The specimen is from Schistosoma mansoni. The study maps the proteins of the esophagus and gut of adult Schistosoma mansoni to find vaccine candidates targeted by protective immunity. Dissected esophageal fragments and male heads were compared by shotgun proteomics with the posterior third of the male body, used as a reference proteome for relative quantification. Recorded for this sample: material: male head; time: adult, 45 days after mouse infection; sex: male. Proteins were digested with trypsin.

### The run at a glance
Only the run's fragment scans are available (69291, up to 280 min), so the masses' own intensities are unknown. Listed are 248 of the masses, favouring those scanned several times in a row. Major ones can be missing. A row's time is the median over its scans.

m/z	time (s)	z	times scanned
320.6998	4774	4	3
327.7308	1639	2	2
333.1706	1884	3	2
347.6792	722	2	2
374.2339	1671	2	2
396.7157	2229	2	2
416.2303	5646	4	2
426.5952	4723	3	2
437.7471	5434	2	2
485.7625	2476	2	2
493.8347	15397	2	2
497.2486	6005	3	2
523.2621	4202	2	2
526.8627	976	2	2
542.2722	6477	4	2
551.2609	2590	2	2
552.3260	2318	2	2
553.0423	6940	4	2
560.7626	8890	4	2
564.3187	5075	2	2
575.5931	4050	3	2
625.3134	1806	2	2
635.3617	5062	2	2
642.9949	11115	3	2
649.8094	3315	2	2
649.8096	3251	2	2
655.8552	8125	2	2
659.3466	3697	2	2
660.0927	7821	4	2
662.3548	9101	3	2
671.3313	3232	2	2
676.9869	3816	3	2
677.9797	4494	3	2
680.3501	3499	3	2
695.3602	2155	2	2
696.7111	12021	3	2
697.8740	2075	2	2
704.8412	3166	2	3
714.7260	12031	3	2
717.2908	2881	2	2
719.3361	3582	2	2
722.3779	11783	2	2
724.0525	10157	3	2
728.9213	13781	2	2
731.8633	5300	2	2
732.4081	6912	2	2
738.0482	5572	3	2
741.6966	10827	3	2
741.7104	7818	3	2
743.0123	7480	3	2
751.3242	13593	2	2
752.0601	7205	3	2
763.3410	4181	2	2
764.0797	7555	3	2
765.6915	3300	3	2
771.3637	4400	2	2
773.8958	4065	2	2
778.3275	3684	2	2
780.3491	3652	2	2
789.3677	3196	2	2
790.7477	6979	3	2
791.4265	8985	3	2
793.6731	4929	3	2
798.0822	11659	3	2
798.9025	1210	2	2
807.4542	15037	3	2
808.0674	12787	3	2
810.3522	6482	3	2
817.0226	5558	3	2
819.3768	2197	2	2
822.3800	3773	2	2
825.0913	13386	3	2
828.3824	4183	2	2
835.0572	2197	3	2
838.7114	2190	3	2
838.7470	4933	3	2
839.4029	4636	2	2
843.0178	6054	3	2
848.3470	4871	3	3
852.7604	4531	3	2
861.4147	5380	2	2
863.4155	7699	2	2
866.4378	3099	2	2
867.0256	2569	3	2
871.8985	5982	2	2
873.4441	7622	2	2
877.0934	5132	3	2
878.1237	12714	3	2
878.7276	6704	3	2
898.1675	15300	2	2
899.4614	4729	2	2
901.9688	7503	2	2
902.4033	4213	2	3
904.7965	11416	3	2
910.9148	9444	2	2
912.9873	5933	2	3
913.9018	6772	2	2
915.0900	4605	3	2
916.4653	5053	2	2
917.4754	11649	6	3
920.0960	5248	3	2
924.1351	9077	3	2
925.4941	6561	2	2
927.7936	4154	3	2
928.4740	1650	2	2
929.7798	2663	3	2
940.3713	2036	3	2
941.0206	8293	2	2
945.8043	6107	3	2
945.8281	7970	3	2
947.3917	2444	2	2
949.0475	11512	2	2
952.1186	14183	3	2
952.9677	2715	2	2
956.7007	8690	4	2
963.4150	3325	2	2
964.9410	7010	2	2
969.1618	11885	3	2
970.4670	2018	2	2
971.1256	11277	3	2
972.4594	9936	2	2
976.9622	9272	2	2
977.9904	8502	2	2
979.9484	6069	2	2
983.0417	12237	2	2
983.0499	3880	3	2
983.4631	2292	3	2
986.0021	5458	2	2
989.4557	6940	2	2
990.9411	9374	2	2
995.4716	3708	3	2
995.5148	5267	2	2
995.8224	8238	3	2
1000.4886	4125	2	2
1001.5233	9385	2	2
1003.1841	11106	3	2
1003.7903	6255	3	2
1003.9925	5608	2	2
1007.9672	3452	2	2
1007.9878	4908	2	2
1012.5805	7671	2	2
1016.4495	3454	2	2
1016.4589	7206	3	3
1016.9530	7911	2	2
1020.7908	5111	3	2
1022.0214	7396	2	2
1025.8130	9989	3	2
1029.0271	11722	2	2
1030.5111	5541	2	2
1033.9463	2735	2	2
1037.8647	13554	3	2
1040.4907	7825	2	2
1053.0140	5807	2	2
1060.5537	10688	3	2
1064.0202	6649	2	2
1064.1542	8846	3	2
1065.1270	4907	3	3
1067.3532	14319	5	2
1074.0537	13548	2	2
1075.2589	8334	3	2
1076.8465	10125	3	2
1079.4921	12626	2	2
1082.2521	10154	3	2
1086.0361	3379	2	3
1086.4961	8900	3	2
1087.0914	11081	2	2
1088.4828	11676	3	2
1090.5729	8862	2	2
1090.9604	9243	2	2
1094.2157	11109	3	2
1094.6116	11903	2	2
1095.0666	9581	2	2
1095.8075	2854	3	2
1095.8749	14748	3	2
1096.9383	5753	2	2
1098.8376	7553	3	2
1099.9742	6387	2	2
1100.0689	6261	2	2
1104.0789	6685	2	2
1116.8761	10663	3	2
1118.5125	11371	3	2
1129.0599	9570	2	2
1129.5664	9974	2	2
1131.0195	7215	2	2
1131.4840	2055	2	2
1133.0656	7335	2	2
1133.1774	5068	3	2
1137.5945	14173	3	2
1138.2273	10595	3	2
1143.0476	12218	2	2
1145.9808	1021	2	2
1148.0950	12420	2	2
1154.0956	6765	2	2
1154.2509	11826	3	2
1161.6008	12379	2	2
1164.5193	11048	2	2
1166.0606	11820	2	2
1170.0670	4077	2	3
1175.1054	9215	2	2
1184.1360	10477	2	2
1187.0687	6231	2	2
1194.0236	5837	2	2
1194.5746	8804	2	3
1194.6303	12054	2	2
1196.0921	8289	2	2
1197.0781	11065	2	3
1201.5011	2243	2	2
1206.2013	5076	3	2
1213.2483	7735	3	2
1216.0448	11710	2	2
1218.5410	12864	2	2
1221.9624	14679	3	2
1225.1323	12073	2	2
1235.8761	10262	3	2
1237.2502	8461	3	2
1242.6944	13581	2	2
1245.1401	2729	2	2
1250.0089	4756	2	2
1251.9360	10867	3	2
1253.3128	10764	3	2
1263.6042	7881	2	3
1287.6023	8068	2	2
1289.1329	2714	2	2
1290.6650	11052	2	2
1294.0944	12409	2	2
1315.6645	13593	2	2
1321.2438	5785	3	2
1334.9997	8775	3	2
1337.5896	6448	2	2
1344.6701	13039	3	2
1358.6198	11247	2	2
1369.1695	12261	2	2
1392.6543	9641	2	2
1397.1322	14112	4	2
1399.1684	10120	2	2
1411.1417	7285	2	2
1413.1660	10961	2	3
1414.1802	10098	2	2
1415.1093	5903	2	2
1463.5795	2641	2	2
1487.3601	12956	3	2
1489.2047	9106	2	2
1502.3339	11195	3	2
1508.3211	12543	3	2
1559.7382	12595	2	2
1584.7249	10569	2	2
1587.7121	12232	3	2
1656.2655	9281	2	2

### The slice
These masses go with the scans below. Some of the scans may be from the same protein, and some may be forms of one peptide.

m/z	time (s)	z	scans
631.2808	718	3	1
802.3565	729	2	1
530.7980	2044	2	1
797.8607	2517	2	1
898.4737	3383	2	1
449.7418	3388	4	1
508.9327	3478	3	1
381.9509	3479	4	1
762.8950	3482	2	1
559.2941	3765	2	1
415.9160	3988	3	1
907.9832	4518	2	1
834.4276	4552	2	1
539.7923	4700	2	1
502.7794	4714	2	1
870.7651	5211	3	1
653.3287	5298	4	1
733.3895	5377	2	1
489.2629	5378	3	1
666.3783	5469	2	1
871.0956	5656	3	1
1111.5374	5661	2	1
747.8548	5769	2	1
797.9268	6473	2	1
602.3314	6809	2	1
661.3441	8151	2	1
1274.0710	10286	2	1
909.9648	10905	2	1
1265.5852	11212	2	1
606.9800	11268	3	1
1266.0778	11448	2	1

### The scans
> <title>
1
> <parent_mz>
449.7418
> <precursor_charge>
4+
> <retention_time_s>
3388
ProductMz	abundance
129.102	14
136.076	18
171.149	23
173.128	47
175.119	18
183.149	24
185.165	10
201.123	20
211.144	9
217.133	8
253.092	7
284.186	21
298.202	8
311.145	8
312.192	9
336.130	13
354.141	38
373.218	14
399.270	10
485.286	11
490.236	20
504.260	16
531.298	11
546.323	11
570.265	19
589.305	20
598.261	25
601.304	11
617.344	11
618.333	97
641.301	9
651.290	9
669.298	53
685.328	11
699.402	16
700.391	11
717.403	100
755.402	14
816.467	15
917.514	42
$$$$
Rank 1: TDHPFAPITVVSNNRK [almost certain]
Protein: Putative gelsolin (G4VIJ1)
Assigned peaks:
717.403	y6
618.333	y5
669.298	b6
173.128	internal-TV-CO
917.514	y8
354.141	b3
598.261	b5
183.149	internal-PI-CO
201.123	internal-TV
570.265	a5
816.467	y7
129.102	y1-H2O
336.130	b3-H2O
531.298	y4
601.304	y5-NH3
211.144	internal-PI
651.290	b6-H2O
312.192	internal-PIT
641.301	a6
253.092	internal-DH

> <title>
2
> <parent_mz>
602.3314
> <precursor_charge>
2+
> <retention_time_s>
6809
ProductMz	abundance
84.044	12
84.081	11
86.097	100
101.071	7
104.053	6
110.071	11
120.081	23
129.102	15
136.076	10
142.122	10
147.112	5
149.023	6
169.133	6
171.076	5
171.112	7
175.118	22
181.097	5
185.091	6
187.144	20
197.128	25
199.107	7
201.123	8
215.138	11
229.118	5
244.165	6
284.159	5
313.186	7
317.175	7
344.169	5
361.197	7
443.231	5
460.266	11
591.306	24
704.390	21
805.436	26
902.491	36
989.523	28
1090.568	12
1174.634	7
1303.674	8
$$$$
Rank 1: ITSPTLMVWR [almost certain]
Protein: Putative gelsolin (G4VIJ1)
Assigned peaks:
86.097	immonium L/I
902.491	y7
989.523	y8
805.436	y6
197.128	b2-H2O
591.306	y4
175.118	y1
704.390	y5
187.144	a2
1090.568	y9
460.266	y3
215.138	b2
171.112	internal-PT-CO
199.107	internal-PT
361.197	y2
104.053	immonium M
185.091	internal-SP
344.169	y2-NH3
284.159	b3-H2O
443.231	y7-NH3++
181.097	internal-PT-H2O

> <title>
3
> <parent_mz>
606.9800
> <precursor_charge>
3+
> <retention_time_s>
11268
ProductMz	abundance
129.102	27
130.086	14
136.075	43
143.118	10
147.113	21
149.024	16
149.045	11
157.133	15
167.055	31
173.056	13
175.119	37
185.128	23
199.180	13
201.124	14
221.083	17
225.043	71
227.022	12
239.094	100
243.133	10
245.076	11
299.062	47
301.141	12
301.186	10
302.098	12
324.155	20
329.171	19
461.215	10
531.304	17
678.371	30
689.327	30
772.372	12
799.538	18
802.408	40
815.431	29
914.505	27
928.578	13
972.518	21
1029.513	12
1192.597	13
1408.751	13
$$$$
Rank 1: VGDELLYDVHFWIGR [almost certain]
Protein: Putative gelsolin (G4VIJ1)
Assigned peaks:
136.075	immonium Y
175.119	y1
678.371	y5
815.431	y6
129.102	a2
914.505	y7
531.304	y4
1192.597	y9
1029.513	y8
302.098	internal-GDE

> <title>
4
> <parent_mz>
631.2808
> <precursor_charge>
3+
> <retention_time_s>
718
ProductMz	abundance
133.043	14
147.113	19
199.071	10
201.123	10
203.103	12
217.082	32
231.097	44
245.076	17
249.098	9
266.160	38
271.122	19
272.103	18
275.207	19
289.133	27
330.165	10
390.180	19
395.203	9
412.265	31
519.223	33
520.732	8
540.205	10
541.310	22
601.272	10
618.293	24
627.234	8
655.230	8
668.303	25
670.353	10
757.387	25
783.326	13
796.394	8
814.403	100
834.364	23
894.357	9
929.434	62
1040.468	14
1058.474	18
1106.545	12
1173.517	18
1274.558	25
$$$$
Rank 1: C(+57.02)KTEVTDEDGSEEHKK [almost certain]
Protein: Putative gelsolin (G4VIJ1)
Assigned peaks:
814.403	y7
929.434	y8
231.097	internal-TE
266.160	internal-HK
519.223	b4
217.082	internal-TD
412.265	y3
289.133	b2
757.387	y6
1274.558	y11
618.293	b5
834.364	b7
541.310	y4
390.180	b3
271.122	b2-H2O
147.113	y1
275.207	y2
1058.474	y9
272.103	b2-NH3
245.076	internal-DE
1040.468	y9-H2O
133.043	a1
203.103	internal-TE-CO
330.165	internal-TEV
201.123	internal-VT
670.353	y5
199.071	internal-TD-H2O
601.272	b5-NH3
395.203	internal-EHK
520.732	y9-H2O++
796.394	y7-H2O

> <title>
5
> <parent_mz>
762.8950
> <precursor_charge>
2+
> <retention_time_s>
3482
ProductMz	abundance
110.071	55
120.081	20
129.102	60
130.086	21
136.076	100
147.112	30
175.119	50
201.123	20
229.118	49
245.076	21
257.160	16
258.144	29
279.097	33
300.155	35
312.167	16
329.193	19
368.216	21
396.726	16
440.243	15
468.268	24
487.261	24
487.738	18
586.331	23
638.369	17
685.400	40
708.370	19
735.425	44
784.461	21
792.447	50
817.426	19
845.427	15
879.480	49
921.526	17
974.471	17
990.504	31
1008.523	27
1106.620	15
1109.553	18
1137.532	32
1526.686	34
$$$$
Rank 1: LDALSHAHEYLQK [almost certain]
Protein: Putative gelsolin (G4VIJ1)
Assigned peaks:
136.076	immonium Y
129.102	y1-H2O
110.071	immonium H
229.118	b2
300.155	b3
1137.532	b10
147.112	y1
258.144	y2-NH3
130.086	y1-NH3
201.123	a2
817.426	y6
708.370	b7
487.738	b9++
974.471	b9
257.160	y2-H2O
845.427	b8
Another precursor seems to contribute: TSQDM(+15.99)AC(+57.02)LQQGQHVVVGTPGR [z=3] - y1 175.119, y3 329.193, y5 487.261, y6 586.331, y7 685.400, y9 921.526

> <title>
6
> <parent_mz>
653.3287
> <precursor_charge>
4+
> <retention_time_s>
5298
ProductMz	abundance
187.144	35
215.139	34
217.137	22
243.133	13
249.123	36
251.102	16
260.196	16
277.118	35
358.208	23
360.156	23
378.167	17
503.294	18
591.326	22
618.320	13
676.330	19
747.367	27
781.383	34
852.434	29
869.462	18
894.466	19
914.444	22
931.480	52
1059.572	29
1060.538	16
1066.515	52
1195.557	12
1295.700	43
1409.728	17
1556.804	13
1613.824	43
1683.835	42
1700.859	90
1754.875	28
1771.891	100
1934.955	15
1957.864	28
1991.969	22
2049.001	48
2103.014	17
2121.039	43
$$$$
Rank 1: FETLAGGYASGFNHVKPNEYRPR [almost certain]
Protein: Putative gelsolin (G4VIJ1)
Assigned peaks:
1771.891	y15
1700.859	y14
931.480	y7
2049.001	y18
1613.824	y13
1295.700	y10
1683.835	y14-NH3
249.123	a2
187.144	internal-TL-CO
277.118	b2
215.139	internal-TL
1059.572	y8
1754.875	y15-NH3
360.156	b3-H2O
591.326	y4
1991.969	y17
914.444	y7-NH3
676.330	b7
1409.728	y11
378.167	b3
2103.014	y19-NH3
1060.538	y19++
1934.955	y16
1556.804	y12

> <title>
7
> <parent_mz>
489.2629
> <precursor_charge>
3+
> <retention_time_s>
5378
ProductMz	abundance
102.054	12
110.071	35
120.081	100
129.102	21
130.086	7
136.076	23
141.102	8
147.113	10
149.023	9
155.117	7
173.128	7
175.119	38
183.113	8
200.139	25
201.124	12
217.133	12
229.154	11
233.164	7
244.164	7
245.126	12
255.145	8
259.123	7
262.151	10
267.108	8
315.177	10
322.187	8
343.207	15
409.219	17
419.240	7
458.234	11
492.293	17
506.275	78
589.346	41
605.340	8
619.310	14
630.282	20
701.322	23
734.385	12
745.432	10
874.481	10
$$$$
Rank 1: KTM(+15.99)ELIEVPFSR [almost certain]
Protein: Putative gelsolin (G4VIJ1)
Assigned peaks:
120.081	immonium F
506.275	y4
175.119	y1
409.219	y3
619.310	b5
102.054	immonium E
245.126	y2-NH3
734.385	y6
262.151	y2
605.340	y5

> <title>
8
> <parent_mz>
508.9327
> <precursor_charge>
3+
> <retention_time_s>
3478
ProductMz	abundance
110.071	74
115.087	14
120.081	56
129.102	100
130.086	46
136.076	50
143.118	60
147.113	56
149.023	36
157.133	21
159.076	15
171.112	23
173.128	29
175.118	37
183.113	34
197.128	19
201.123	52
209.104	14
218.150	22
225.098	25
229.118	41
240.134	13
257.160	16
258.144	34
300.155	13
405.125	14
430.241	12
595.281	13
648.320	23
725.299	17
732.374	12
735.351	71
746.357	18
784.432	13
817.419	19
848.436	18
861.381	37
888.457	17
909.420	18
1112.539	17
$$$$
Same neutral mass as scan 5, at another charge and at about the same time. Recurring here: scan 5's b2, b3, y1 and y6.
Rank 1: LDALSHAHEYLQK [almost certain]
Protein: Putative gelsolin (G4VIJ1)
Assigned peaks:
129.102	y1-H2O
110.071	immonium H
147.113	y1
201.123	a2
136.076	immonium Y
130.086	y1-NH3
229.118	b2
258.144	y2-NH3
817.419	y6
888.457	y7
1112.539	y9
257.160	y2-H2O
300.155	b3

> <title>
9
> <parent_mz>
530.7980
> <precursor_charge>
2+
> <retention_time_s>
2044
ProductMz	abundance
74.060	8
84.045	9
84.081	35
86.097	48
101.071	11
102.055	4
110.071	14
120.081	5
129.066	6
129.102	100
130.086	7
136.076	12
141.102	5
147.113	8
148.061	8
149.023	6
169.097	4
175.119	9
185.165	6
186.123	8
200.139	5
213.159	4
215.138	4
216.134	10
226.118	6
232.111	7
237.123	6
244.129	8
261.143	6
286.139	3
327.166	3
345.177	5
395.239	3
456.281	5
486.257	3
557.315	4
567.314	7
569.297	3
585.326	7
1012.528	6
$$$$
Rank 1: SKELDKVLE [almost certain]
Protein: Putative gelsolin (G4VIJ1)
Assigned peaks:
86.097	immonium L/I
84.081	immonium K-NH3
216.134	b2
84.045	immonium E-H2O
148.061	y1
585.326	y5-H2O
261.143	y2
456.281	internal-LDKV
345.177	b3
102.055	immonium E
486.257	internal-KELD
327.166	b3-H2O

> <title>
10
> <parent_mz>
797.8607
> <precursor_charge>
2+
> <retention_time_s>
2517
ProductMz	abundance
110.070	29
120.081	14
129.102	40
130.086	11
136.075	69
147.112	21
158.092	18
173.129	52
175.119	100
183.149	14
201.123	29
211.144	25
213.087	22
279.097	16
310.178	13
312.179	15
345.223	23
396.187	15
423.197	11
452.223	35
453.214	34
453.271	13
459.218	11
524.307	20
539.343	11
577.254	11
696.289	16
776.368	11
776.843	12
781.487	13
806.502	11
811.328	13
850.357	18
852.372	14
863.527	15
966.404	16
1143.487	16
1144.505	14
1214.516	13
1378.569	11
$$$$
Rank 1: TVYTYRDEDNYR [highly likely]
Protein: DIF_5 (B8Y6H3)
Assigned peaks:
175.119	y1
136.075	immonium Y
173.129	a2
452.223	y3
201.123	b2
158.092	y1-NH3
696.289	y5
1143.487	b9
1214.516	y9-NH3
811.328	y6

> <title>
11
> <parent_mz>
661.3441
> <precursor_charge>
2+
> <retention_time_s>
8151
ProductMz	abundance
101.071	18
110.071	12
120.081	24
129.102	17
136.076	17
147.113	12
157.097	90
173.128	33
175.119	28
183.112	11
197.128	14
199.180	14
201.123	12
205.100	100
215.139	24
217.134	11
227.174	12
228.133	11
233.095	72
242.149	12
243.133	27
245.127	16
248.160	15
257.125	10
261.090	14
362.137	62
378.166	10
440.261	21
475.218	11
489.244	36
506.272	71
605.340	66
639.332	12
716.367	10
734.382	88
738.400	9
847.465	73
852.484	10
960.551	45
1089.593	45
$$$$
Against scan 7, this peptide measures about 144.09 Da lighter. The peaks in common include scan 7's y1, y4, y5 and y6. Moved by the same mass: that scan's b5 to 475.218 (b4 here).
Rank 1: TMELIEVPFSR [almost certain]
Protein: Putative gelsolin (G4VIJ1)
Assigned peaks:
205.100	a2
734.382	y6
847.465	y7
233.095	b2
506.272	y4
605.340	y5
362.137	b3
1089.593	y9
960.551	y8
489.244	y4-NH3
175.119	y1
243.133	internal-EL
120.081	immonium F
215.139	internal-EL-CO
245.127	y2-NH3
199.180	internal-LI-CO
197.128	internal-VP
261.090	internal-ME
227.174	internal-LI
475.218	b4
716.367	y6-H2O

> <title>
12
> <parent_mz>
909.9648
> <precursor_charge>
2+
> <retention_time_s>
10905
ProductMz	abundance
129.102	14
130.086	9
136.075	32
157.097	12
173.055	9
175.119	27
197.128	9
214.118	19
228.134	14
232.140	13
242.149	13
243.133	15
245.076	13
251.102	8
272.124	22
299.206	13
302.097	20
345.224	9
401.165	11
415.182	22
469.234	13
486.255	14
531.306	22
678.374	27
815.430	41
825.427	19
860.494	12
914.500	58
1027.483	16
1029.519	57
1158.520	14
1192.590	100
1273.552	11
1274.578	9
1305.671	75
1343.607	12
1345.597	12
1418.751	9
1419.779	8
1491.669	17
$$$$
Same neutral mass as scan 3, at another charge, but 6 min earlier. The peaks in common include scan 3's y1, y4, y5, y6, y7, y8 and y9.
Rank 1: VGDELLYDVHFWIGR [almost certain]
Protein: Putative gelsolin (G4VIJ1)
Assigned peaks:
1192.590	y9
1305.671	y10
914.500	y7
1029.519	y8
815.430	y6
136.075	immonium Y
175.119	y1
678.374	y5
415.182	internal-GDEL
531.306	y4
272.124	b3
302.097	internal-GDE
243.133	internal-EL
129.102	a2
245.076	internal-DE
232.140	y2
157.097	b2
401.165	b4
345.224	y3
173.055	internal-GD
1418.751	y11

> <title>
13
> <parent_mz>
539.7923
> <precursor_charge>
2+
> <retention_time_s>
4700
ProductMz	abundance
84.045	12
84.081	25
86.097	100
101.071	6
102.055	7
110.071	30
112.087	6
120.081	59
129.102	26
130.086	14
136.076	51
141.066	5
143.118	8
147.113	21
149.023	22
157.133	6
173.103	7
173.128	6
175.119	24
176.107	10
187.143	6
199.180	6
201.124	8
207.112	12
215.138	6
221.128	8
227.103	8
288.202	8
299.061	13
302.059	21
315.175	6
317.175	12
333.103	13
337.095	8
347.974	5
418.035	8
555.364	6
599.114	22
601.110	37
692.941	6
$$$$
Rank 1: FTNELDIVK [about even]
Protein: Putative rab15, 13, 10, 1, 35, 5, and (A0A3Q0KV92), if the peptide is right
Assigned peaks:
86.097	immonium L/I
120.081	immonium F
129.102	y1-H2O
84.081	immonium K-NH3
147.113	y1
130.086	y1-NH3
84.045	immonium E-H2O
221.128	a2
102.055	immonium E

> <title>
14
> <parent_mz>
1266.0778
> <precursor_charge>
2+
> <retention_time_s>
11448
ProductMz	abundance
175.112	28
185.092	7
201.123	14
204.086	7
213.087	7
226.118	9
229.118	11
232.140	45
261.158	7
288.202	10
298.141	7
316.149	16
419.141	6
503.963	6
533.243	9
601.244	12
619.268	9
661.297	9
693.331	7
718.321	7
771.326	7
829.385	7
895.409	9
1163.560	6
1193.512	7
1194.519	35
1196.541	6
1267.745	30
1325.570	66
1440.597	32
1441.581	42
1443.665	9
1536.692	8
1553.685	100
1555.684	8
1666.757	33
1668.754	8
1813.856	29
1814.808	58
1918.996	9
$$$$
Rank 1: SLDSTDVFILDMGNQAYQWN(+0.98)GR [almost certain]
Protein: Putative gelsolin (G4VIJ1)
Assigned peaks:
1553.685	y13
1325.570	y11
232.140	y2
1194.519	y10
1666.757	y14
1440.597	y12
1813.856	y15
316.149	b3
201.123	b2
601.244	b6-H2O
229.118	internal-LD
533.243	y4
661.297	y5
619.268	b6
895.409	y7
298.141	b3-H2O
718.321	b7
261.158	internal-FI
419.141	internal-DSTD

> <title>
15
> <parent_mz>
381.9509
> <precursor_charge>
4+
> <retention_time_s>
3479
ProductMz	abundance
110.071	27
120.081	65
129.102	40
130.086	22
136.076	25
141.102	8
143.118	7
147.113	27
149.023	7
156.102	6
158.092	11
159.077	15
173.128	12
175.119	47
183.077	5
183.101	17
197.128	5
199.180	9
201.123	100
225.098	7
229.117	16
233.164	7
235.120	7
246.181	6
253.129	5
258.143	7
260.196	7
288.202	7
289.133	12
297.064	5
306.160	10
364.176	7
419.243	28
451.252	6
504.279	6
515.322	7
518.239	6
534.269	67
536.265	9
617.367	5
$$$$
Rank 1: LDALSHAHEYLQK [about even]
Protein: Putative gelsolin (G4VIJ1), if the peptide is right
Assigned peaks:
201.123	a2
129.102	y1-H2O
147.113	y1
110.071	immonium H
136.076	immonium Y
130.086	y1-NH3
229.117	b2
258.143	y2-NH3

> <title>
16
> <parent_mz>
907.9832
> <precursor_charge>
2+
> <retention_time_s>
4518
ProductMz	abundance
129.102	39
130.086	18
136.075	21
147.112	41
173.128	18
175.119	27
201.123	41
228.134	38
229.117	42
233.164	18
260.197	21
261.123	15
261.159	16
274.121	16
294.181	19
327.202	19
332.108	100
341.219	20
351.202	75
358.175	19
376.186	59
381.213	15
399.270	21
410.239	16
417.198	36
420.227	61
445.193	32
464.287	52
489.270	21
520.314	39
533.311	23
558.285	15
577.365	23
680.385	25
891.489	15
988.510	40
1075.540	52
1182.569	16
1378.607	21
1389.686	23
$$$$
Rank 1: VVQVTNVSPSATSEQLR [highly likely]
Protein: Putative sfrs11 protein (G4V7Z2)
Assigned peaks:
1075.540	y10
988.510	y9
175.119	y1
1389.686	y13
327.202	b3

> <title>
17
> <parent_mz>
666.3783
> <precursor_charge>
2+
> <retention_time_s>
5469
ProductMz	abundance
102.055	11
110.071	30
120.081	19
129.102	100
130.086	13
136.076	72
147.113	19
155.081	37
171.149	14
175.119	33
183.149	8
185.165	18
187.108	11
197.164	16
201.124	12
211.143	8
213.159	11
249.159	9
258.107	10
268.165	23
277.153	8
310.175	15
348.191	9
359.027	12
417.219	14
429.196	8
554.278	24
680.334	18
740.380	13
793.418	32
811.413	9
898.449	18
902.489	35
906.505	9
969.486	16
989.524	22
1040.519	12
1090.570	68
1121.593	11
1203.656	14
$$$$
Relative to scan 2, this peptide measures about 128.09 Da heavier. Shared peaks include that scan's y1, y7, y8 and y9.
Rank 1: KITSPTLMVWR [almost certain]
Protein: Putative gelsolin (G4VIJ1)
Assigned peaks:
1090.570	y9
902.489	y7
175.119	y1
989.524	y8
1203.656	y10
Another precursor seems to contribute: VVPGLYAAGEAASASVHGANR [z=3] - y4 417.219, y5 554.278, y7 740.380, y8 811.413, y9 898.449, y10 969.486, y11 1040.519

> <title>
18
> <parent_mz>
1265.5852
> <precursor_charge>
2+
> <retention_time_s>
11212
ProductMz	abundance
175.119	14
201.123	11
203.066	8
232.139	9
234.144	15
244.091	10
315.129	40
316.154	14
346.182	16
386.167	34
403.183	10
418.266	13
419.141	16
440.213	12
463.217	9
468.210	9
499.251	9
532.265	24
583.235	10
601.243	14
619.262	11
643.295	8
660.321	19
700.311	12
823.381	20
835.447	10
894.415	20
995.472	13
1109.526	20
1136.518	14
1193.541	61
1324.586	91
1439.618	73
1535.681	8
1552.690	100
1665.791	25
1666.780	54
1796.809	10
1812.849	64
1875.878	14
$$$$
Against scan 14, the neutral mass is about 0.99 Da lighter. Recurring here: scan 14's b2, b3, b6 and y2. Shifted by that mass: scan 14's y4 to 532.265, y5 to 660.321, y7 to 894.415, y10 to 1193.541, y11 to 1324.586.
Rank 1: SLDSTDVFILDMGNQAYQWNGR [almost certain]
Protein: Putative gelsolin (G4VIJ1)
Assigned peaks:
1552.690	y13
1324.586	y11
1439.618	y12
1812.849	y15
1193.541	y10
1665.791	y14
532.265	y4
894.415	y7
823.381	y6
660.321	y5
346.182	y3
419.141	internal-DSTD
175.119	y1
601.243	b6-H2O
316.154	b3
1136.518	y9
700.311	b7-H2O
619.262	b6
201.123	b2
403.183	b4
463.217	internal-TDVF
232.139	y2
643.295	y5-NH3
203.066	internal-DS
1535.681	y13-NH3

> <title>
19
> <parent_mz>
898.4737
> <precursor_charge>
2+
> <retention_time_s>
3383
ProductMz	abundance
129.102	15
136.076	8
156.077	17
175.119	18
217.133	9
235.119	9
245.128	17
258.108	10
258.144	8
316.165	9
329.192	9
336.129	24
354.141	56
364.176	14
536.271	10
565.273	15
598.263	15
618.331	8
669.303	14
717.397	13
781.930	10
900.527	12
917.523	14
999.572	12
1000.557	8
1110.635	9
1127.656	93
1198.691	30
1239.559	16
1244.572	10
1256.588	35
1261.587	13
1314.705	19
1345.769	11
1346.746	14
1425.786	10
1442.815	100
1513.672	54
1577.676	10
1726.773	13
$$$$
Same neutral mass as scan 1, in a different charge state and at about the same time. Shared peaks include that scan's b3, b5, b6, y5, y6 and y8.
Rank 1: TDHPFAPITVVSNNRK [highly likely]
Protein: Putative gelsolin (G4VIJ1)
Assigned peaks:
1442.815	y13
1127.656	y10
354.141	b3
1198.691	y11
336.129	b3-H2O
245.128	internal-PF
598.263	b5
129.102	y1-H2O
669.303	b6
917.523	y8
717.397	y6
1345.769	y12
1425.786	y13-NH3
781.930	y14-NH3++
235.119	internal-HP
217.133	internal-PF-CO
316.165	internal-PFA
1110.635	y10-NH3
618.331	y5

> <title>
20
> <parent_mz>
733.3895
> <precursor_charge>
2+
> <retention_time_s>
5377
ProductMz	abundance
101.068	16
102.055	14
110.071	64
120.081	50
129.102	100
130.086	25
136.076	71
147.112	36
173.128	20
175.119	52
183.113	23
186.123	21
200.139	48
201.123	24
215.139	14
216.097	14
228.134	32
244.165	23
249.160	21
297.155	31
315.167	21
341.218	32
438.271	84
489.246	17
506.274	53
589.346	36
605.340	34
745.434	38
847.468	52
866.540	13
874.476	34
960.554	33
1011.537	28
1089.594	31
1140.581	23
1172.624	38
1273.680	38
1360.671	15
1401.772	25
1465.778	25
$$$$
The same neutral mass as scan 7, in a different charge state and at about the same time. The peaks in common include that scan's y1, y4 and y5.
Rank 1: KTM(+15.99)ELIEVPFSR [almost certain]
Protein: Putative gelsolin (G4VIJ1)
Assigned peaks:
506.274	y4
847.468	y7
175.119	y1
120.081	immonium F
1273.680	y11-CH4SO
1172.624	y10-CH4SO
605.340	y5
960.554	y8
1089.594	y9
1465.778	prec
489.246	y4-NH3
102.055	immonium E
Another precursor seems to contribute: NIVEHEGVPGLFR [z=2] - b2 228.134, y5 589.346, y7 745.434, y8 874.476, y9 1011.537, y10 1140.581

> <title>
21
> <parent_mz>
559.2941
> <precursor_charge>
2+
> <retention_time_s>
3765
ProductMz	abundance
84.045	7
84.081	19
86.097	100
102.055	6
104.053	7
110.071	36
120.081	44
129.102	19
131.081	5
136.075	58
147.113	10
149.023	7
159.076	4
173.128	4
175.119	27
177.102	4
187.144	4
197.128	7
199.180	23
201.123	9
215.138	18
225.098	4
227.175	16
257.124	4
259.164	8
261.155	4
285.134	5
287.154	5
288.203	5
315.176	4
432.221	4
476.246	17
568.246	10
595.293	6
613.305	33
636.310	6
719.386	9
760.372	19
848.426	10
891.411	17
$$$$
Rank 1: LLMFHSVDR [almost certain]
Protein: Putative gelsolin (G4VIJ1)
Assigned peaks:
86.097	immonium L/I
120.081	immonium F
110.071	immonium H
613.305	y5
175.119	y1
199.180	a2
760.372	y6
891.411	y7
476.246	y4
227.175	b2
104.053	immonium M
595.293	y5-H2O
285.134	internal-FH
225.098	internal-HS

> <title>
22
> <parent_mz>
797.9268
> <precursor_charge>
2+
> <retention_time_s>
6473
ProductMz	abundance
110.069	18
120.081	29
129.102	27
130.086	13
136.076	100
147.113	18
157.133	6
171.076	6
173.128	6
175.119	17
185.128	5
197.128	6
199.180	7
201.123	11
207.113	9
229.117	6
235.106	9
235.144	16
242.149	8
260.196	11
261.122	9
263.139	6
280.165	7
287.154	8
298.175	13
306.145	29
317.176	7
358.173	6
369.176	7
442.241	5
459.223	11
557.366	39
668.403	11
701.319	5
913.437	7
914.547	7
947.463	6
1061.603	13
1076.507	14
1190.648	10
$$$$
Rank 1: AAYVEFTQQPSIIK [almost certain]
Protein: Putative sfrs11 protein (G4V7Z2)
Assigned peaks:
136.076	immonium Y
557.366	y5
306.145	b3
120.081	immonium F
129.102	y1-H2O
147.113	y1
235.144	internal-YV-CO
298.175	internal-PSI
130.086	y1-NH3
1061.603	y9
260.196	y2
668.403	y6-NH3
201.123	internal-SI
1190.648	y10
207.113	internal-AY-CO
235.106	internal-AY
280.165	internal-PSI-H2O
263.139	internal-YV
358.173	internal-TQQ
229.117	internal-VE
173.128	internal-SI-CO

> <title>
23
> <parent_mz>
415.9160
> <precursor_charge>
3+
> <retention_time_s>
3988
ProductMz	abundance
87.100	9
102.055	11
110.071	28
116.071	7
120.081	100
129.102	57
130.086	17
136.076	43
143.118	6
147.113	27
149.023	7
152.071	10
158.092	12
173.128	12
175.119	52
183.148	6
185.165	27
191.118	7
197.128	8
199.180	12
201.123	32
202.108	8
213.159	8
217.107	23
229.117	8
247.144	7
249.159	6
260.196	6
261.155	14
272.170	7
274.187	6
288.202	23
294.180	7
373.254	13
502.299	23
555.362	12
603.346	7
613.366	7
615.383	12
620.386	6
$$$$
Rank 1: IKNFQLEVVR [almost certain]
Protein: Putative gelsolin (G4VIJ1)
Assigned peaks:
120.081	immonium F
175.119	y1
502.299	y4
373.254	y3
615.383	y5
158.092	y1-NH3
102.055	immonium E
274.187	y2

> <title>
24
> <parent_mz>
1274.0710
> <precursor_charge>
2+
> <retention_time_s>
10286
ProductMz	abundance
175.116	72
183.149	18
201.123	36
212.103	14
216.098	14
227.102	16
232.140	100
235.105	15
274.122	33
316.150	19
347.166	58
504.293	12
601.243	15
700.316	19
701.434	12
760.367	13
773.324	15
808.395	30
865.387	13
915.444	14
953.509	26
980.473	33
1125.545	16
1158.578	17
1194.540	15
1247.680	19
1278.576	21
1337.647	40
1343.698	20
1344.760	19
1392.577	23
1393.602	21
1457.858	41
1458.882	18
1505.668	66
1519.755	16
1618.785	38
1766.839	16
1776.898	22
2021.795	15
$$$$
Against scan 14, the neutral mass is about 15.99 Da heavier. Recurring here: scan 14's b2, b3 and y2.
Rank 1: SLDSTDVFILDM(+15.99)GNQAYQWN(+0.98)GR [highly likely]
Protein: Putative gelsolin (G4VIJ1)
Assigned peaks:
232.140	y2
175.116	y1
1505.668	y13-CH4SO
347.166	y3
201.123	b2
700.316	b7-H2O
316.150	b3
601.243	b6-H2O
865.387	b8

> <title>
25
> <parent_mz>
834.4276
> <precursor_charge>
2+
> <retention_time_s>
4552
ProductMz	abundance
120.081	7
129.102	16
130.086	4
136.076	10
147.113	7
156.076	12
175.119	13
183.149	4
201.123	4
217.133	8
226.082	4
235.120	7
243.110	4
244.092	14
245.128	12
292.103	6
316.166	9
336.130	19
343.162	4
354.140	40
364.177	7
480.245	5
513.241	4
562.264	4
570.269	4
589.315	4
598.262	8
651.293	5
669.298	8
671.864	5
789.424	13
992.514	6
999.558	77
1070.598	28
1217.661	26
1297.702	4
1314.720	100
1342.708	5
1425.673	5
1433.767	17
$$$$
Compared with scan 19, this peptide measures about 128.09 Da lighter. Shared peaks include scan 19's b3, b5 and b6. Shifted by that mass: that scan's y8 to 789.424 (y7 here), y10 to 999.558 (y9 here), y11 to 1070.598 (y10 here), y12 to 1217.661 (y11 here), y13 to 1314.720 (y12 here).
Rank 1: TDHPFAPITVVSNNR [almost certain]
Protein: Putative gelsolin (G4VIJ1)
Assigned peaks:
1314.720	y12
999.558	y9
354.140	b3
1070.598	y10
1217.661	y11
336.130	b3-H2O
1433.767	y13-H2O
789.424	y7
175.119	y1
245.128	internal-PF
316.166	internal-PFA
598.262	b5
217.133	internal-PF-CO
669.298	b6
235.120	internal-HP
120.081	immonium F
651.293	b6-H2O
1297.702	y12-NH3
201.123	internal-TV
570.269	a5

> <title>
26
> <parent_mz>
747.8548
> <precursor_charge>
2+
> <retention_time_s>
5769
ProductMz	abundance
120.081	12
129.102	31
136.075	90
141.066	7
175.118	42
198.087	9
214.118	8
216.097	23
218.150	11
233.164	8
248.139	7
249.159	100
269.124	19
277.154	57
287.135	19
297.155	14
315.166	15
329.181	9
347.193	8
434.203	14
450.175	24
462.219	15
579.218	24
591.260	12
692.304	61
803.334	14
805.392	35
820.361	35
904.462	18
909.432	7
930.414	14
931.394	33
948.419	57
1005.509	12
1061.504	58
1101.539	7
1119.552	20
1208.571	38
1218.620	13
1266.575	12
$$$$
Rank 1: ASQFLQQLEC(+57.02)DR [almost certain]
Protein: Putative gelsolin (G4VIJ1)
Assigned peaks:
692.304	y5
1061.504	y8
948.419	y7
175.118	y1
1208.571	y9
820.361	y6
931.394	y7-NH3
450.175	y3
579.218	y4
216.097	internal-SQ
287.135	b3
269.124	b3-H2O
930.414	y7-H2O
803.334	y6-NH3
434.203	b4
120.081	immonium F
198.087	internal-SQ-H2O
141.066	b2-H2O
Another precursor seems to contribute: YLVNTVLTEDEAK [z=2] - y2 218.150, b2 277.154, y3 347.193, y4 462.219, y5 591.260, y7 805.392, y8 904.462, y9 1005.509, y10 1119.552, y11 1218.620

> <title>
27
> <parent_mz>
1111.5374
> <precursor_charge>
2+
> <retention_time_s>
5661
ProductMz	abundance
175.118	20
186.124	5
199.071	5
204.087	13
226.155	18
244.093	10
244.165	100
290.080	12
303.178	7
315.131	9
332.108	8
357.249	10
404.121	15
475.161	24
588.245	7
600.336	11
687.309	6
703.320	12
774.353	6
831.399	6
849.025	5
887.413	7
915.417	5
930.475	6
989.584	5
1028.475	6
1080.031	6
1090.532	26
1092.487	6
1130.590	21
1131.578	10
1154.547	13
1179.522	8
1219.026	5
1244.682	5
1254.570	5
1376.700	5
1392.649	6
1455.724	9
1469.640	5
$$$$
Rank 1: VSDESGKM(+15.99)EISLVC(+57.02)ENALPK [highly likely]
Protein: Putative gelsolin (G4VIJ1)
Assigned peaks:
244.165	y2
475.161	internal-C(+57.02)ENA
1130.590	y10
226.155	y2-H2O
404.121	internal-C(+57.02)EN
703.320	b7
357.249	y3
315.131	internal-ENA
1179.522	b11
332.108	internal-SDE
831.399	y7
930.475	y8
1092.487	b10

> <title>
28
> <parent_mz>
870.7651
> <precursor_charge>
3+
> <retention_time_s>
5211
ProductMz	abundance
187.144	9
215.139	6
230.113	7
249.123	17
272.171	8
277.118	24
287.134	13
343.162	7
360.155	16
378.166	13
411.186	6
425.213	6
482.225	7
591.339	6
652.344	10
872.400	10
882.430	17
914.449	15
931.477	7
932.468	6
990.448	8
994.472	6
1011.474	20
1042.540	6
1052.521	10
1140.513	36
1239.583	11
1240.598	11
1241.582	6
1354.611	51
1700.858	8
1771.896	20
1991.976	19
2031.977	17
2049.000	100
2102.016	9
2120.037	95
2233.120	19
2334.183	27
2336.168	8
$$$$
The same neutral mass as scan 6, in a different charge state. Recurring here: scan 6's b2, b3, y4, y7, y14, y15, y17 and y18.
Rank 1: FETLAGGYASGFNHVKPNEYRPR [highly likely]
Protein: Putative gelsolin (G4VIJ1)
Assigned peaks:
2049.000	y18
2120.037	y19
2334.183	y21
277.118	b2
1771.896	y15
2233.120	y20
1991.976	y17
2031.977	y18-NH3
249.123	a2
360.155	b3-H2O
914.449	y7-NH3
378.166	b3
187.144	internal-TL-CO
2102.016	y19-H2O
1700.858	y14
272.171	y2
931.477	y7
1042.540	y8-NH3
591.339	y4
215.139	internal-TL
Another precursor seems to contribute: SAAGVDVEETENLYSR [z=2] - b3 230.113, b4 287.134, y3 425.213, y5 652.344, y7 882.430, y8 1011.474, y9 1140.513, y10 1239.583, y11 1354.611

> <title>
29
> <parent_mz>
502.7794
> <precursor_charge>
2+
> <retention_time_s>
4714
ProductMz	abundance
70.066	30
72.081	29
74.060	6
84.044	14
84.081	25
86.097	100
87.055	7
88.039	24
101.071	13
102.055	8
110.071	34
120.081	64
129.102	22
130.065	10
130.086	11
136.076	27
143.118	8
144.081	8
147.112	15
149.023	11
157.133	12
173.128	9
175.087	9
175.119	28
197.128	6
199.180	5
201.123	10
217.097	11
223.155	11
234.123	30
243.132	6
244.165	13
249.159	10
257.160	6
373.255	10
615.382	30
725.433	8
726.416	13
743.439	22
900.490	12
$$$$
Relative to scan 23, this peptide measures about 241.18 Da lighter. Shared peaks include that scan's y1, y3 and y5.
Rank 1: NFQLEVVR [almost certain]
Protein: Putative gelsolin (G4VIJ1)
Assigned peaks:
86.097	immonium L/I
120.081	immonium F
234.123	a2
615.382	y5
72.081	immonium V
175.119	y1
743.439	y6
84.044	immonium E-H2O
726.416	y6-NH3
101.071	immonium Q
373.255	y3
102.055	immonium E
725.433	y6-H2O
87.055	a1
243.132	internal-LE
257.160	y2-NH3

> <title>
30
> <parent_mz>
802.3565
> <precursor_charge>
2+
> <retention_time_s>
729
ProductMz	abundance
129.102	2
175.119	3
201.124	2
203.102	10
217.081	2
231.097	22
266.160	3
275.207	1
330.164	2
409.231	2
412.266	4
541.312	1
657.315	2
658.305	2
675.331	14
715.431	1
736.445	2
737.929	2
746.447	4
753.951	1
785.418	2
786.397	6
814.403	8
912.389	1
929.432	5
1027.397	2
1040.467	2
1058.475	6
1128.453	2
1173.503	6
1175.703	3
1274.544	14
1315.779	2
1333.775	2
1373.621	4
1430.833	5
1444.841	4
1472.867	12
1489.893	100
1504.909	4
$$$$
Compared with scan 4, the neutral mass is about 288.12 Da lighter. Shared peaks include that scan's y2, y3, y4, y7, y8, y9 and y11. Shifted by that mass: that scan's b4 to 231.097 (b2 here), b5 to 330.164 (b3 here).
Rank 1: TEVTDEDGSEEHKK [almost certain]
Protein: Putative gelsolin (G4VIJ1)
Assigned peaks:
231.097	b2
1274.544	y11
203.102	a2
814.403	y7
1173.503	y10
1058.475	y9
929.432	y8
412.266	y3
1373.621	y12
1040.467	y9-H2O
330.164	b3
129.102	y1-H2O
275.207	y2
541.312	y4

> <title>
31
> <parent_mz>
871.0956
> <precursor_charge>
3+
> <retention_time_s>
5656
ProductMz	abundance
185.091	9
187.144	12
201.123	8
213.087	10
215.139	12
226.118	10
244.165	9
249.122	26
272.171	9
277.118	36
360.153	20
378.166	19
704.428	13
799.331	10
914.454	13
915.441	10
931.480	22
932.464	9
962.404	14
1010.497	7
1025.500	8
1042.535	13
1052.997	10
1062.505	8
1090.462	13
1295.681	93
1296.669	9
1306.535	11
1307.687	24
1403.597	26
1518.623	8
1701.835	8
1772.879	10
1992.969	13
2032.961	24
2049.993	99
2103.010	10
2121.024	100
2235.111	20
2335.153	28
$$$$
Relative to scan 6, this peptide measures about 0.98 Da heavier. Recurring here: that scan's b2, b3, y7 and y10. Moved by the same mass: that scan's y14 to 1701.835, y15 to 1772.879, y17 to 1992.969, y18 to 2049.993.
Rank 1: FETLAGGYASGFN(+0.98)HVKPNEYRPR [about even] / FETLAGGYASGFNHVKPN(+0.98)EYRPR [less likely]
Protein: Putative gelsolin (G4VIJ1), if the peptide is right
Assigned peaks for the first candidate:
2121.024	y19
2049.993	y18
1295.681	y10
277.118	b2
2335.153	y21
249.122	a2
2032.961	y18-NH3
931.480	y7
360.153	b3-H2O
378.166	b3
1042.535	y8-NH3
1992.969	y17
914.454	y7-NH3
215.139	internal-TL
187.144	internal-TL-CO
2103.010	y19-H2O
1772.879	y15
272.171	y2
1701.835	y14
1025.500	y18++

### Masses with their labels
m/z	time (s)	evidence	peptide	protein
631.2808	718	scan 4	C(+57.02)KTEVTDEDGSEEHKK	Putative gelsolin (G4VIJ1)
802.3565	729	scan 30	TEVTDEDGSEEHKK	Putative gelsolin (G4VIJ1)
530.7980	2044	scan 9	SKELDKVLE	Putative gelsolin (G4VIJ1)
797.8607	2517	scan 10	TVYTYRDEDNYR	DIF_5 (B8Y6H3)
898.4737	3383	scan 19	TDHPFAPITVVSNNRK	Putative gelsolin (G4VIJ1)
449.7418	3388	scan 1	TDHPFAPITVVSNNRK	Putative gelsolin (G4VIJ1)
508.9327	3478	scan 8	LDALSHAHEYLQK	Putative gelsolin (G4VIJ1)
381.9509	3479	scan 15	LDALSHAHEYLQK (uncertain)	Putative gelsolin (G4VIJ1), if the peptide is right
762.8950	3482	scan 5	LDALSHAHEYLQK	Putative gelsolin (G4VIJ1)
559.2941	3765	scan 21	LLMFHSVDR	Putative gelsolin (G4VIJ1)
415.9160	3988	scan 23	IKNFQLEVVR	Putative gelsolin (G4VIJ1)
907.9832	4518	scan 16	VVQVTNVSPSATSEQLR	Putative sfrs11 protein (G4V7Z2)
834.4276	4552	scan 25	TDHPFAPITVVSNNR	Putative gelsolin (G4VIJ1)
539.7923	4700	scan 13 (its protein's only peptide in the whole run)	FTNELDIVK (uncertain)	Putative rab15, 13, 10, 1, 35, 5, and (A0A3Q0KV92), if the peptide is right (rests on one peptide)
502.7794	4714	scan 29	NFQLEVVR	Putative gelsolin (G4VIJ1)
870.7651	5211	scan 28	FETLAGGYASGFNHVKPNEYRPR	Putative gelsolin (G4VIJ1)
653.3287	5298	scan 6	FETLAGGYASGFNHVKPNEYRPR	Putative gelsolin (G4VIJ1)
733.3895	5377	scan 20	KTM(+15.99)ELIEVPFSR	Putative gelsolin (G4VIJ1)
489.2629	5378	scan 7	KTM(+15.99)ELIEVPFSR	Putative gelsolin (G4VIJ1)
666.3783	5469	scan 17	KITSPTLMVWR	Putative gelsolin (G4VIJ1)
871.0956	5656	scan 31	FETLAGGYASGFN(+0.98)HVKPNEYRPR (uncertain)	Putative gelsolin (G4VIJ1), if the peptide is right
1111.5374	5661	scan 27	VSDESGKM(+15.99)EISLVC(+57.02)ENALPK	Putative gelsolin (G4VIJ1)
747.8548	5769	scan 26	ASQFLQQLEC(+57.02)DR	Putative gelsolin (G4VIJ1)
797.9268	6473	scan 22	AAYVEFTQQPSIIK	Putative sfrs11 protein (G4V7Z2)
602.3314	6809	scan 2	ITSPTLMVWR	Putative gelsolin (G4VIJ1)
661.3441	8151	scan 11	TMELIEVPFSR	Putative gelsolin (G4VIJ1)
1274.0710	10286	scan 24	SLDSTDVFILDM(+15.99)GNQAYQWN(+0.98)GR	Putative gelsolin (G4VIJ1)
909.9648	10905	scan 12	VGDELLYDVHFWIGR	Putative gelsolin (G4VIJ1)
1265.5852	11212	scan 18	SLDSTDVFILDMGNQAYQWNGR	Putative gelsolin (G4VIJ1)
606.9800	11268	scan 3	VGDELLYDVHFWIGR	Putative gelsolin (G4VIJ1)
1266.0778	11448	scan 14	SLDSTDVFILDMGNQAYQWN(+0.98)GR	Putative gelsolin (G4VIJ1)

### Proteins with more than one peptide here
- Scans 1, 2, 3, 4, 5, 6, 7, 8, 9, 11, 12, 14, 17, 18, 19, 20, 21, 23, 24, 25, 26, 27, 28, 29 and 30: 18 peptides of Putative gelsolin (G4VIJ1). These scans cover residues 44-64, 85-99, 145-188, 190-211, 221-232, 236-251, 277-296 and 327-364 of its 364 residues. Scans 15 and 31 may belong here too.
- Scans 16 and 22: 2 peptides of Putative sfrs11 protein (G4V7Z2). These scans cover residues 9-25 and 205-218 of its 581 residues.